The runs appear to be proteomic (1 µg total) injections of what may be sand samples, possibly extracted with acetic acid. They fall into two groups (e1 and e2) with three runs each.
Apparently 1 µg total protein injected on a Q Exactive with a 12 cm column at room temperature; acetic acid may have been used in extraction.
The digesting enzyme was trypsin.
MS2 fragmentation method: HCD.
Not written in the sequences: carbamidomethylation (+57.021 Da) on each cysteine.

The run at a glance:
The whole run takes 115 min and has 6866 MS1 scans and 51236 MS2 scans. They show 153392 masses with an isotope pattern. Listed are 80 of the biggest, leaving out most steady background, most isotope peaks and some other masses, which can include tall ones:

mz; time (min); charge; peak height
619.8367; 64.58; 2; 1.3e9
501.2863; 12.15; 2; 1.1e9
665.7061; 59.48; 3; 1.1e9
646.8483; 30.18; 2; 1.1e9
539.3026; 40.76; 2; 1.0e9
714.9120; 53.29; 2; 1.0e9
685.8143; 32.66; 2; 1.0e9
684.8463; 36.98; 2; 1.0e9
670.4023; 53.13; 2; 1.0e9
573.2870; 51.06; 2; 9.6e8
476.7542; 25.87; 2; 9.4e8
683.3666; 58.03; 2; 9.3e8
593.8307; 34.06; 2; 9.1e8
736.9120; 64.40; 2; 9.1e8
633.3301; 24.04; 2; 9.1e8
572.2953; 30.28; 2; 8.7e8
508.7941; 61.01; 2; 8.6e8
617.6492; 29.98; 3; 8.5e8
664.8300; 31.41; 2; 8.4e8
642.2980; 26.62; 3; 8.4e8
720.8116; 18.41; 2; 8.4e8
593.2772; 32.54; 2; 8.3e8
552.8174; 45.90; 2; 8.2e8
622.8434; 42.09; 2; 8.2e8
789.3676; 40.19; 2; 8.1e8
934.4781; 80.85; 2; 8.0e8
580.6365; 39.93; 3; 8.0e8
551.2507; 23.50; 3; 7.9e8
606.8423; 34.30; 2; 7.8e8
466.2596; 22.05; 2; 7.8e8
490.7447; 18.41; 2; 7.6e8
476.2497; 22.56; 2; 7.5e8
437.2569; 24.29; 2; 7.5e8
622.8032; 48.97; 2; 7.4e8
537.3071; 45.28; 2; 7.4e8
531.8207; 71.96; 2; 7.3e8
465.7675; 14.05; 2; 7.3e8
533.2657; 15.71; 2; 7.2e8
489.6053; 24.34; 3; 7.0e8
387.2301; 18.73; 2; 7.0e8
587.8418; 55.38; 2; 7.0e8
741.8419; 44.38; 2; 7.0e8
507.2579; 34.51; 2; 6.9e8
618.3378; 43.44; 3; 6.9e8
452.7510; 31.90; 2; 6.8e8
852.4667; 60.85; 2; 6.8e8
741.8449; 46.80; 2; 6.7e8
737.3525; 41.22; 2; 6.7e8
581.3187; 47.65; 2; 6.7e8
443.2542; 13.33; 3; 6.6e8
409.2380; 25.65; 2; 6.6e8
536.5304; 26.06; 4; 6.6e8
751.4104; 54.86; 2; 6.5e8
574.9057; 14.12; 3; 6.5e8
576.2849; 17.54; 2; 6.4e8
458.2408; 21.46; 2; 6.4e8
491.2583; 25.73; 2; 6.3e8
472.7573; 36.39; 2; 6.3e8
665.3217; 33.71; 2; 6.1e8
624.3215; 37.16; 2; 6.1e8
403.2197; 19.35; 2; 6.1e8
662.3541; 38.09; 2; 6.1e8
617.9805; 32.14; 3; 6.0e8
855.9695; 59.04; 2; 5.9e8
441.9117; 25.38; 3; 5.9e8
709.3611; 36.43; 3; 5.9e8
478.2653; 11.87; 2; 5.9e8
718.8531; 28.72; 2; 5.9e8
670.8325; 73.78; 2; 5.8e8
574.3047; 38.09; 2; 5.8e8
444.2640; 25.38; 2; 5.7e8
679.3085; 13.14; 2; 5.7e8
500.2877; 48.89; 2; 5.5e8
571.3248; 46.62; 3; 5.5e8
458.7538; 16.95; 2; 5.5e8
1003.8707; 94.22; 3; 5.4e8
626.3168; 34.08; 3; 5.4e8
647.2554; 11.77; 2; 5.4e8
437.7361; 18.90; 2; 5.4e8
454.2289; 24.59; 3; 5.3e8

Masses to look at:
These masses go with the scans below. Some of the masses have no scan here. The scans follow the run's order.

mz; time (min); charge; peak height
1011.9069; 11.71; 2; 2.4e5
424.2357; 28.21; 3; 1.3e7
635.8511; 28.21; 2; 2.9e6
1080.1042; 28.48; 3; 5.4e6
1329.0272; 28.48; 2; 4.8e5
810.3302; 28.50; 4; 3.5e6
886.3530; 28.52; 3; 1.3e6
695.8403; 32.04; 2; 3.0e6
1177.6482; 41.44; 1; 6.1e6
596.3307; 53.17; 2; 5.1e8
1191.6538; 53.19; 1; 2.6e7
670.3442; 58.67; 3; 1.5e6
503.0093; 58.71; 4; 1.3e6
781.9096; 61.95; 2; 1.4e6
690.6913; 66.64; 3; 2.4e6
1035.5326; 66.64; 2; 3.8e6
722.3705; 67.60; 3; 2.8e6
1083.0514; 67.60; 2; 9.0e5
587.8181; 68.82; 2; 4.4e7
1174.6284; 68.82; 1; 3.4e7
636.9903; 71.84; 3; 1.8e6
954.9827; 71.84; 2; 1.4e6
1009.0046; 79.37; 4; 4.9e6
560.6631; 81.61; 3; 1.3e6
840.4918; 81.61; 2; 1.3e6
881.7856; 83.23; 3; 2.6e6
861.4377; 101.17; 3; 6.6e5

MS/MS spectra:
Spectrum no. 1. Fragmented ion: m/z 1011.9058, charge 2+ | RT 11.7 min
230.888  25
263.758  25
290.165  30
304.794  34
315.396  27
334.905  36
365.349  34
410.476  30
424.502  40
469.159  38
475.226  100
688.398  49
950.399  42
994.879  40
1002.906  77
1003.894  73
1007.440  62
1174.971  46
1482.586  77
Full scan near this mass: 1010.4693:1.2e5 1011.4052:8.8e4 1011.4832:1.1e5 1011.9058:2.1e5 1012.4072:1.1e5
What it could be:
* CNGHASECVGSSSVDGENR via the M+1 peak, 90%
Fragment assignments: 475.23 y4, 950.40 y9, 1007.44 y10 +G, 1482.59 y14, 469.16 b4, 1002.91 prec-17^2+

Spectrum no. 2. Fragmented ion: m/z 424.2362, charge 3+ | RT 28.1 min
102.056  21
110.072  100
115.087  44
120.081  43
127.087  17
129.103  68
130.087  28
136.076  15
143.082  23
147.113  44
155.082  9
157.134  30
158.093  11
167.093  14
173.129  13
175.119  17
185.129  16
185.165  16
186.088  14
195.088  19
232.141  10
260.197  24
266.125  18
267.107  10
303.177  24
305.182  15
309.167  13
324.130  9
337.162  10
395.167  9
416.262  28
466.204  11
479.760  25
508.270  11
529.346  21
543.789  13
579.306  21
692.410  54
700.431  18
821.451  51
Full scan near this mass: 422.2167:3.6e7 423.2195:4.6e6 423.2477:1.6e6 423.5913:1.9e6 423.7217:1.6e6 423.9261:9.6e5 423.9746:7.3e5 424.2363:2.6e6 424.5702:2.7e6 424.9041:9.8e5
What it could be:
* IAAGHEYLLAGR, 99%
Fragment assignments: 175.12 y1 +R, 232.14 y2 +G, 303.18 y3 +A, 416.26 y4 +L, 529.35 y5 +L, 692.41 y6 +Y, 821.45 y7 +E, 479.76 y8^2+ +H, 508.27 y9^2+ +G, 543.79 y10^2+ +A, 579.31 y11^2+ +A, 185.13 b2 +IA, 158.09 y1-17, 157.13 a2, 115.09 int AA-28, 143.08 int AA, 167.09 int GH-28, 195.09 int GH, 266.13 int AGH, 267.11 int HE, 324.13 int GHE, 337.16 int AAGH, 395.17 int AGHE, 102.06 imm(E), 110.07 imm(H), 136.08 imm(Y)

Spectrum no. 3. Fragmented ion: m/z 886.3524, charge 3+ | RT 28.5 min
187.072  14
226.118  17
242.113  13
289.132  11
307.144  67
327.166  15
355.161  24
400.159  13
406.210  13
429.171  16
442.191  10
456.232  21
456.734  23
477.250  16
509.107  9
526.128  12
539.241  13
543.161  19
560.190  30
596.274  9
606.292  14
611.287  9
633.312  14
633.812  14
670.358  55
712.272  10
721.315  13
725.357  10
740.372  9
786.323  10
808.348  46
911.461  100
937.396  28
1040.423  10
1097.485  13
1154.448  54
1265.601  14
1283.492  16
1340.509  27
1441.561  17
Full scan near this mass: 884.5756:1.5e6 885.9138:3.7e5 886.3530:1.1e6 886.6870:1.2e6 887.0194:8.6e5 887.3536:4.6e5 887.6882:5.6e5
What it could be:
* GNNNCPLTSEETGEGCESDEAVCK, 99%
Fragment assignments: 307.14 y2 +CK, 406.21 y3 +V, 477.25 y4 +A, 606.29 y5 +E, 721.32 y6 +D, 808.35 y7 +S, 937.40 y8 +E, 1154.45 y10 +GC, 1283.49 y11 +E, 1340.51 y12 +G, 1441.56 y13 +T, 400.16 b4, 560.19 b5 +C, 289.13 y2-18, 712.27 y13-18^2+, 1040.42 y19-18^2+, 543.16 b5-17, 187.07 int GE

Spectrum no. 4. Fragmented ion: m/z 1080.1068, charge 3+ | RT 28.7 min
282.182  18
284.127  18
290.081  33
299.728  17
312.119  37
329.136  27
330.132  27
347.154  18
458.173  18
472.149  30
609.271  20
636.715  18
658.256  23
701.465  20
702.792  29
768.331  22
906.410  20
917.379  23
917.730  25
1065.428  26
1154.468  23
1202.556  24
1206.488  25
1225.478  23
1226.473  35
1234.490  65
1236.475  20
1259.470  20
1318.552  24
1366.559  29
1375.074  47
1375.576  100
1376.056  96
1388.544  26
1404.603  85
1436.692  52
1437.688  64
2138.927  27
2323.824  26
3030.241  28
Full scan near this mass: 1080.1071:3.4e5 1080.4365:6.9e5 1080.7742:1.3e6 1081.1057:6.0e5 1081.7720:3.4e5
What it could be:
* EAECPAIGSQTCGTNEEPNQCHNACFEK, 90%
Fragment assignments: 768.33 y6, 1065.43 y8 +CH, 1404.60 y11 +PNQ, 702.79 y11^2+, 1234.49 y21^2+, 1375.07 y24^2+ +PAI, 330.13 b3 +EAE, 658.26 b6 +CPA, 1225.48 y21-18^2+, 1366.56 y24-17^2+, 312.12 b3-18, 472.15 b4-18, 282.18 int PAI, 458.17 int AECP, 1375.58 y24^2+ isotope

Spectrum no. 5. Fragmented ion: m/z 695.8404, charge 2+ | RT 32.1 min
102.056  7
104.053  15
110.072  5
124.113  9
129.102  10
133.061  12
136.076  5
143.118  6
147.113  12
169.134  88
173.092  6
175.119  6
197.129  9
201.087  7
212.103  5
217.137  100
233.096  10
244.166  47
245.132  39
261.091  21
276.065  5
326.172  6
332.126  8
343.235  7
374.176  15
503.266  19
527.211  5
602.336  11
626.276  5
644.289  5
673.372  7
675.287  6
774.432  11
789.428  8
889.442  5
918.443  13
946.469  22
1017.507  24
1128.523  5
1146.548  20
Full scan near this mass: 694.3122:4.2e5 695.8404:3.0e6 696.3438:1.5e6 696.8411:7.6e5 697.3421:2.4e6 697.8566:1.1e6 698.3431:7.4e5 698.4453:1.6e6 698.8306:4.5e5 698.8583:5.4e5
What it could be:
* IMEAGDTAVCVPK, 99%
Fragment assignments: 147.11 y1 +K, 244.17 y2 +P, 343.24 y3 +V, 503.27 y4 +C, 602.34 y5 +V, 673.37 y6 +A, 889.44 y8 +DT, 946.47 y9 +G, 1017.51 y10 +A, 1146.55 y11 +E, 245.13 b2 +IM, 374.18 b3 +E, 129.10 y1-18, 217.14 a2, 169.13 int VP-28, 173.09 int TA, 197.13 int VP, 201.09 int EA, 233.10 int ME-28, 261.09 int ME, 332.13 int MEA, 102.06 imm(E), 104.05 imm(M)

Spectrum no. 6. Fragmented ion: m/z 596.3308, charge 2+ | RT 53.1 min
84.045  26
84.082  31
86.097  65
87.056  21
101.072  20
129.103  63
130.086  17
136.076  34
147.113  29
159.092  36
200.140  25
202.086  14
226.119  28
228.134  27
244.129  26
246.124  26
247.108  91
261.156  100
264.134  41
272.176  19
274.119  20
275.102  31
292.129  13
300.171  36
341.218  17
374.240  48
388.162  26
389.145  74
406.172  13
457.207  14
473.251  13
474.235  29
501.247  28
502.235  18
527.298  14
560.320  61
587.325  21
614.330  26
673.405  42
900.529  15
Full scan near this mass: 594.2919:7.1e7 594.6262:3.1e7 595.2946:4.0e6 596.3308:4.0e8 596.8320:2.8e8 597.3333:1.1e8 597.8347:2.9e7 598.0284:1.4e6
What it could be:
* QYNIIWLNK, 99%
Fragment assignments: 147.11 y1 +K, 261.16 y2 +N, 374.24 y3 +L, 560.32 y4 +W, 673.41 y5 +I, 900.53 y7 +NI, 292.13 b2 +QY, 406.17 b3 +N, 129.10 y1-18, 130.09 y1-17, 244.13 y2-17, 274.12 b2-18, 275.10 b2-17, 388.16 b3-18, 389.15 b3-17, 501.25 b4-18, 502.24 b4-17, 614.33 b5-18, 101.07 a1, 264.13 a2, 587.33 prec-18^2+, 200.14 int NI-28, 228.13 int NI, 272.18 int IW-28, 300.17 int IW, 341.22 int NII, 527.30 int NIIW, 84.05 imm(Q-17), 84.08 imm(K-17), 86.10 imm(L/I), 87.06 imm(N), 136.08 imm(Y), 159.09 imm(W)

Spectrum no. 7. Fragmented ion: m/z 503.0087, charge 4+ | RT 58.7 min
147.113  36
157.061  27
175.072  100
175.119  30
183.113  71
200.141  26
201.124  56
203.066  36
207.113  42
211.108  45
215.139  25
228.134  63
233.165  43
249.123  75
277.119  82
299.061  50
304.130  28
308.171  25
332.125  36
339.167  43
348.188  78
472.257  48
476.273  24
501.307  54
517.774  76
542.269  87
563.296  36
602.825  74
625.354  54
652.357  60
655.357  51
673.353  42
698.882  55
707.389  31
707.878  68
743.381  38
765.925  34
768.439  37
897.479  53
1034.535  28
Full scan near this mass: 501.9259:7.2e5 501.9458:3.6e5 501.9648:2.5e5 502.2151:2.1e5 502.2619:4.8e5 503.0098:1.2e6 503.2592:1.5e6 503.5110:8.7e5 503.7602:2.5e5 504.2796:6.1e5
What it could be:
* DSFEVQVGLHELLGHGSGK, 99%
Fragment assignments: 147.11 y1 +K, 348.19 y4 +GSG, 542.27 y6 +GH, 655.36 y7 +L, 768.44 y8 +L, 897.48 y9 +E, 1034.54 y10 +H, 517.77 y10^2+, 602.83 y12^2+ +GL, 652.36 y13^2+ +V, 765.93 y15^2+ +VQ, 203.07 b2 +DS, 707.39 y14-18^2+, 707.88 y14-17^2+, 332.13 b3-18, 175.07 a2, 200.14 int VQ-28, 228.13 int VQ, 249.12 int FE-28, 277.12 int FE, 308.17 int GLH

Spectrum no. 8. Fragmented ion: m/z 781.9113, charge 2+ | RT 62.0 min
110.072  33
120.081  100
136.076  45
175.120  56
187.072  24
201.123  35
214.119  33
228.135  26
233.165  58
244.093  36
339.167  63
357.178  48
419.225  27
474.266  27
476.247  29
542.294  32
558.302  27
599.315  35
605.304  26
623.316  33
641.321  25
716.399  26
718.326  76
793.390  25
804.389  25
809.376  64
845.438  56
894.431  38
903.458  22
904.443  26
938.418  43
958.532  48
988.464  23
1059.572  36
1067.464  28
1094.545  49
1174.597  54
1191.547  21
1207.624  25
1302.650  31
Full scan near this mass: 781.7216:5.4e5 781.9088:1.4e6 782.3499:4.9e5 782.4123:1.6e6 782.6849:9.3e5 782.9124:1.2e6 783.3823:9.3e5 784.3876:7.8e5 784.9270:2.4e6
What it could be:
* FLQDTIEEIGLER, 99%
Fragment assignments: 175.12 y1 +R, 474.27 y4 +GLE, 716.40 y6 +EI, 845.44 y7 +E, 958.53 y8 +I, 1059.57 y9 +T, 1174.60 y10 +D, 1302.65 y11 +Q, 605.30 b5, 233.17 a2, 357.18 int LQD, 120.08 imm(F)

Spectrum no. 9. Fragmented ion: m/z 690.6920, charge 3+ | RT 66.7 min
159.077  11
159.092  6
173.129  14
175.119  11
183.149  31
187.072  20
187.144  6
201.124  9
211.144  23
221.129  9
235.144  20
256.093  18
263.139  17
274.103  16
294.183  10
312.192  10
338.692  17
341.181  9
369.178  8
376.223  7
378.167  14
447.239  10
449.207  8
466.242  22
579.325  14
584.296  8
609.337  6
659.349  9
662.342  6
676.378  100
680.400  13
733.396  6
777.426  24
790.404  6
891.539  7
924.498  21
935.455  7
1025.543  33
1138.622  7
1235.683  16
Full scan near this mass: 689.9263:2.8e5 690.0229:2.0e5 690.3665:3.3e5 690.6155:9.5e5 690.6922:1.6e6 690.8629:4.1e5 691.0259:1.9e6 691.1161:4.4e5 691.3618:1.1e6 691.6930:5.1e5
What it could be:
* GESIYVDAPITFTPIYQR, 99%
Fragment assignments: 175.12 y1 +R, 466.24 y3 +YQ, 579.33 y4 +I, 676.38 y5 +P, 338.69 y5^2+, 777.43 y6 +T, 924.50 y7 +F, 1025.54 y8 +T, 1138.62 y9 +I, 1235.68 y10 +P, 187.07 b2 +GE, 274.10 b3 +S, 659.35 y5-17, 609.34 y10-18^2+, 256.09 b3-18, 369.18 b4-18, 159.08 a2, 173.13 int SI-28, 183.15 int PI-28, 201.12 int SI, 211.14 int PI, 235.14 int YV-28, 263.14 int YV, 294.18 int PIT-18, 312.19 int PIT, 376.22 int IYV, 378.17 int YVD

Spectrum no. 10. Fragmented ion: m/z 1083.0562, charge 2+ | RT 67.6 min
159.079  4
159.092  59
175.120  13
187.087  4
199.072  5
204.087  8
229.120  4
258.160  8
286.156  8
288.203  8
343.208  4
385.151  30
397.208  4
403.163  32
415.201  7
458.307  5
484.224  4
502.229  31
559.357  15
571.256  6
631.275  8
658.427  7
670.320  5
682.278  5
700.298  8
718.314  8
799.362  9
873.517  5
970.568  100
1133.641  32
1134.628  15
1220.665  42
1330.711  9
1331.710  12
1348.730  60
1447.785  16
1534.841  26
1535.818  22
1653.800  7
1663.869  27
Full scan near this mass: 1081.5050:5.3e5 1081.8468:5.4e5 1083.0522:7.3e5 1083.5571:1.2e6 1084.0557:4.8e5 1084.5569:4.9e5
What it could be:
* DTWVESVQSYPSQVTGIIR, 90%
Fragment assignments: 175.12 y1 +R, 288.20 y2 +I, 458.31 y4 +GI, 559.36 y5 +T, 658.43 y6 +V, 873.52 y8 +SQ, 970.57 y9 +P, 1133.64 y10 +Y, 1220.67 y11 +S, 1348.73 y12 +Q, 1447.79 y13 +V, 1534.84 y14 +S, 1663.87 y15 +E, 403.16 b3 +DTW, 502.23 b4 +V, 631.28 b5 +E, 718.31 b6 +S, 1330.71 y12-18, 1331.71 y12-17, 199.07 b2-18, 385.15 b3-18, 484.22 b4-18, 700.30 b6-18, 799.36 b7-18, 159.08 int TG, 229.12 int VE, 258.16 int WV-28, 286.16 int WV, 415.20 int WVE, 159.09 imm(W)

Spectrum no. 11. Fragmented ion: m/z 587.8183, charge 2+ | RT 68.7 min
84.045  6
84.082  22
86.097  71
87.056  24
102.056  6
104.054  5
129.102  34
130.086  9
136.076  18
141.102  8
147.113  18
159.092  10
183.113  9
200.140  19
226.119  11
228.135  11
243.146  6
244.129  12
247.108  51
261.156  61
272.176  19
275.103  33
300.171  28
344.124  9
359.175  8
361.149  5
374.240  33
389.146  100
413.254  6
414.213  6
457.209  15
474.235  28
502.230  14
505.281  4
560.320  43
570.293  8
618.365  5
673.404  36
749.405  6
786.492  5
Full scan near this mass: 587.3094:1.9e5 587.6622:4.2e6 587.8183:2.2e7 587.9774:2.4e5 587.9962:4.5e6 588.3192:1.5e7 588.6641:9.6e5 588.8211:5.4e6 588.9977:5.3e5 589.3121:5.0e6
Compared with scan 6, this peptide measures about 17.02 Da lighter. Shared peaks include scan 6's y1, y2, y3, y4 and y5. Shifted by that mass: that scan's b2 to 275.10, b3 to 389.15.
What it could be:
* [-17.0265]-QYNIIWLNK, 99%
Fragment assignments: 147.11 y1 +K, 261.16 y2 +N, 374.24 y3 +L, 560.32 y4 +W, 673.40 y5 +I, 786.49 y6 +I, 275.10 b2 +[-17.0265]-QY, 389.15 b3 +N, 502.23 b4 +I, 129.10 y1-18, 130.09 y1-17, 243.15 y2-18, 244.13 y2-17, 84.05 a1, 247.11 a2, 361.15 a3, 474.24 a4, 200.14 int NI-28, 228.14 int NI, 272.18 int IW-28, 300.17 int IW, 413.25 int IIW, 414.21 int WLN, 84.08 imm(K-17), 86.10 imm(L/I), 87.06 imm(N), 136.08 imm(Y), 159.09 imm(W)

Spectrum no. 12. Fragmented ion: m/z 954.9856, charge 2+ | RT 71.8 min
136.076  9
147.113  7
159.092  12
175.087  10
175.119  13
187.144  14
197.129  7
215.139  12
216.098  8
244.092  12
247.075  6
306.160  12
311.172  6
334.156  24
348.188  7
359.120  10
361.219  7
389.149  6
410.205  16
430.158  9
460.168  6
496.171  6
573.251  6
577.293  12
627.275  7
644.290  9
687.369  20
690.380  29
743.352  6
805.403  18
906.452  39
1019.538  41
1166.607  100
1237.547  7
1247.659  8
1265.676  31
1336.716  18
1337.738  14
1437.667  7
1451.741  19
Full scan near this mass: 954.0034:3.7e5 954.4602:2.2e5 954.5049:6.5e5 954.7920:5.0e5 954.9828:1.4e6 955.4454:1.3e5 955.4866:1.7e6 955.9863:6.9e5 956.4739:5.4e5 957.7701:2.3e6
What it could be:
* LTNEDAVFLTDLSESVR, 99%
Fragment assignments: 175.12 y1 +R, 361.22 y3 +SV, 577.29 y5 +SE, 690.38 y6 +L, 805.40 y7 +D, 906.45 y8 +T, 1019.54 y9 +L, 1166.61 y10 +F, 1265.68 y11 +V, 1336.72 y12 +A, 1451.74 y13 +D, 215.14 b2 +LT, 573.25 b5 +NED, 644.29 b6 +A, 743.35 b7 +V, 1247.66 y11-18, 197.13 b2-18, 311.17 b3-18, 187.14 a2, 216.10 int TN, 244.09 int NE, 359.12 int NED, 430.16 int NEDA, 460.17 int TNED

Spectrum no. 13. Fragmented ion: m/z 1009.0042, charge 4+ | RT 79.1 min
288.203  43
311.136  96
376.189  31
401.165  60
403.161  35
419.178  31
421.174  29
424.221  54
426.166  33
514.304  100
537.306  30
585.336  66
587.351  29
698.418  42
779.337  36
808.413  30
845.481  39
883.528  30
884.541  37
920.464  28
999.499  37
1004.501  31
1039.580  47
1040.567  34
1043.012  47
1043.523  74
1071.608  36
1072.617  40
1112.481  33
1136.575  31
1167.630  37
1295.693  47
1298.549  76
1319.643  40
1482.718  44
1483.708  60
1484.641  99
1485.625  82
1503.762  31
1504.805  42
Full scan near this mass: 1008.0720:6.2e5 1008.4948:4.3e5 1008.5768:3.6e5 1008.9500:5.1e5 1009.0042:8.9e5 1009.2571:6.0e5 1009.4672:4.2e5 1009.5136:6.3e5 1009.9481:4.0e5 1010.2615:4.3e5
What it could be:
* QQALIAEIANHDSQIESVSSAANDMIQQGHFLAPEIR via the M+1 peak, 55%
* Q[+0.9840]QALIAEIANHDSQIESVSSAANDMIQQGHFLAPEIR, 20%
* QQALIAEIAN[+0.9840]HDSQIESVSSAANDMIQQGHFLAPEIR, 10%
Fragment assignments (best match): 288.20 y2 +IR, 514.30 y4 +PE, 585.34 y5 +A, 698.42 y6 +L, 845.48 y7 +F, 1039.58 y9 +GH, 1167.63 y10 +Q, 1295.69 y11 +Q, 920.46 y16^2+, 999.50 y18^2+ +SA, 1043.01 y19^2+ +S, 311.14 b3-17, 424.22 b4-17, 537.31 b5-17, 808.41 b15-17^2+, 1004.50 prec-17^4+

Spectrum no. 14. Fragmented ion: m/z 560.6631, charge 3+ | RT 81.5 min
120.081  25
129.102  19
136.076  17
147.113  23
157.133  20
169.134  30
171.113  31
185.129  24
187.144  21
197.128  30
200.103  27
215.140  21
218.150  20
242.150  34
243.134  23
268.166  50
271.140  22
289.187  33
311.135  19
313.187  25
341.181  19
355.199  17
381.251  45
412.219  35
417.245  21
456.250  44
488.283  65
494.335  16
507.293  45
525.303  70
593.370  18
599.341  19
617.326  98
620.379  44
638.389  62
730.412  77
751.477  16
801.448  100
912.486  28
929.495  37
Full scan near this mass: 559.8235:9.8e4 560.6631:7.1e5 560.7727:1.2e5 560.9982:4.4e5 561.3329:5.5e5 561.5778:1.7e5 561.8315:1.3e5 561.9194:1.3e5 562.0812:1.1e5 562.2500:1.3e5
What it could be:
* IGSPVALLQALEAQAAK, 99%
Fragment assignments: 147.11 y1 +K, 218.15 y2 +A, 289.19 y3 +A, 417.25 y4 +Q, 488.28 y5 +A, 617.33 y6 +E, 730.41 y7 +L, 801.45 y8 +A, 171.11 b2 +IG, 355.20 b4 +SP, 525.30 b6 +VA, 638.39 b7 +L, 751.48 b8 +L, 129.10 y1-18, 912.49 y9-17, 456.25 y9-18^2+, 507.29 b6-18, 620.38 b7-18, 157.13 int AL-28, 169.13 int PV-28, 185.13 int AL, 197.13 int PV, 200.10 int QA, 215.14 int LE-28, 242.15 int LQ, 243.13 int LE, 268.17 int PVA, 271.14 int AQA, 313.19 int LQA, 341.18 int GSPV, 381.25 int PVAL, 494.34 int PVALL

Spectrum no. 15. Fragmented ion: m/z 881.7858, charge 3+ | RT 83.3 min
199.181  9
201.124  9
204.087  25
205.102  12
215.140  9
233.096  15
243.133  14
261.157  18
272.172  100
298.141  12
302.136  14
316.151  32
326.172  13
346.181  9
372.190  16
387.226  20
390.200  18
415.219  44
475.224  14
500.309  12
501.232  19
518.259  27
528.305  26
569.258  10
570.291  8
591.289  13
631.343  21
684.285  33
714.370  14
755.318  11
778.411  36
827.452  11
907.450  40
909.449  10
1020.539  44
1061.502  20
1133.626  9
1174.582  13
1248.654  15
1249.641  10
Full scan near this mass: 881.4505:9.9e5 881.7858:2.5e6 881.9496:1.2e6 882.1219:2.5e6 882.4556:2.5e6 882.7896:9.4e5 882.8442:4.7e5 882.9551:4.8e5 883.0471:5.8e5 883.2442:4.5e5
What it could be:
* LSDVIIDAPVENEDIIEFLQENK, 99%
Fragment assignments: 261.16 y2 +NK, 390.20 y3 +E, 518.26 y4 +Q, 631.34 y5 +L, 778.41 y6 +F, 907.45 y7 +E, 1020.54 y8 +I, 1133.63 y9 +I, 1248.65 y10 +D, 201.12 b2 +LS, 316.15 b3 +D, 415.22 b4 +V, 528.31 b5 +I, 827.45 b8 +IDA, 372.19 y3-18, 501.23 y4-17, 298.14 b3-18, 1249.64 b12-17, 387.23 a4, 500.31 a5, 215.14 int IE-28, 243.13 int IE, 302.14 int SDV, 326.17 int PVE, 569.26 int PVENE, 684.29 int PVENED

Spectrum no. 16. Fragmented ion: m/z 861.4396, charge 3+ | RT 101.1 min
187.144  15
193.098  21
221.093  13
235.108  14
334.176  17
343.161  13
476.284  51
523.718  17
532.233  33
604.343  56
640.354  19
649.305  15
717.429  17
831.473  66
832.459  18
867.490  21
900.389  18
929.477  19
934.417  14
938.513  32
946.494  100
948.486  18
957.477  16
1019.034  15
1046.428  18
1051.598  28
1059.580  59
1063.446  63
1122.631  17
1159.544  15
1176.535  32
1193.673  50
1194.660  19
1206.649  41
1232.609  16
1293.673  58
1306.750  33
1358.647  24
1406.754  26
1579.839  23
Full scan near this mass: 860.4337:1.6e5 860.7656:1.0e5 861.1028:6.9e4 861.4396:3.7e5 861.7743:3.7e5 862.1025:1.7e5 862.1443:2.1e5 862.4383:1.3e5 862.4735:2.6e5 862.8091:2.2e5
What it could be:
* YPMSGLGNNELLSFLDNLQSTLR, 99%
Fragment assignments: 476.28 y4, 604.34 y5 +Q, 717.43 y6 +L, 831.47 y7 +N, 946.49 y8 +D, 1059.58 y9 +L, 1206.65 y10 +F, 1293.67 y11 +S, 1406.75 y12 +L, 649.31 b6, 934.42 b9 +GNN, 1063.45 b10 +E, 1176.54 b11 +L, 929.48 y8-17, 1046.43 b10-17, 1358.65 b13-18, 235.11 int SF, 343.16 int LDN
Apparently also in the isolation window: GYITLWTGIDSAIAALAVQGIASHR, charge 3, m/z 862.14; its peaks: 221.09 b2, 334.18 b3, 640.35 y6, 938.51 y9, 1051.60 y10, 1193.67 y12

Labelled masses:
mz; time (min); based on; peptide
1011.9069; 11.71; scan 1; CNGHASECVGSSSVDGENR via the M+1 peak
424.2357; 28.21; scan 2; IAAGHEYLLAGR
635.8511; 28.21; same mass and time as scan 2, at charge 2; IAAGHEYLLAGR
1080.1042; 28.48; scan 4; EAECPAIGSQTCGTNEEPNQCHNACFEK
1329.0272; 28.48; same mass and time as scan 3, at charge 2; GNNNCPLTSEETGEGCESDEAVCK
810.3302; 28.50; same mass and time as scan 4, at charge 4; EAECPAIGSQTCGTNEEPNQCHNACFEK
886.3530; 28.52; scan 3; GNNNCPLTSEETGEGCESDEAVCK
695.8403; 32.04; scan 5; IMEAGDTAVCVPK
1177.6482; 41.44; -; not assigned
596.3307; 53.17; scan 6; QYNIIWLNK
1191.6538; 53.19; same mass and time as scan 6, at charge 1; QYNIIWLNK
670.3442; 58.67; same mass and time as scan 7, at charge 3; DSFEVQVGLHELLGHGSGK
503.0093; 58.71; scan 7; DSFEVQVGLHELLGHGSGK
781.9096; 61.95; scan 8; FLQDTIEEIGLER
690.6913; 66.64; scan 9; GESIYVDAPITFTPIYQR
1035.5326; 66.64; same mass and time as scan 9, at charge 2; GESIYVDAPITFTPIYQR
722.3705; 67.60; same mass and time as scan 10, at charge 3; DTWVESVQSYPSQVTGIIR
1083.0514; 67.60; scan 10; DTWVESVQSYPSQVTGIIR
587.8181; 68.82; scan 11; [-17.0265]-QYNIIWLNK
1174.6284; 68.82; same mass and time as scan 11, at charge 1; [-17.0265]-QYNIIWLNK
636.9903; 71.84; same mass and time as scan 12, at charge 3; LTNEDAVFLTDLSESVR
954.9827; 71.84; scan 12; LTNEDAVFLTDLSESVR
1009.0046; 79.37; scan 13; QQALIAEIANHDSQIESVSSAANDMIQQGHFLAPEIR via the M+1 peak (modification uncertain)
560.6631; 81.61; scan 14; IGSPVALLQALEAQAAK
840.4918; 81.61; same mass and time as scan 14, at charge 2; IGSPVALLQALEAQAAK
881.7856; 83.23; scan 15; LSDVIIDAPVENEDIIEFLQENK
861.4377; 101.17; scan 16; YPMSGLGNNELLSFLDNLQSTLR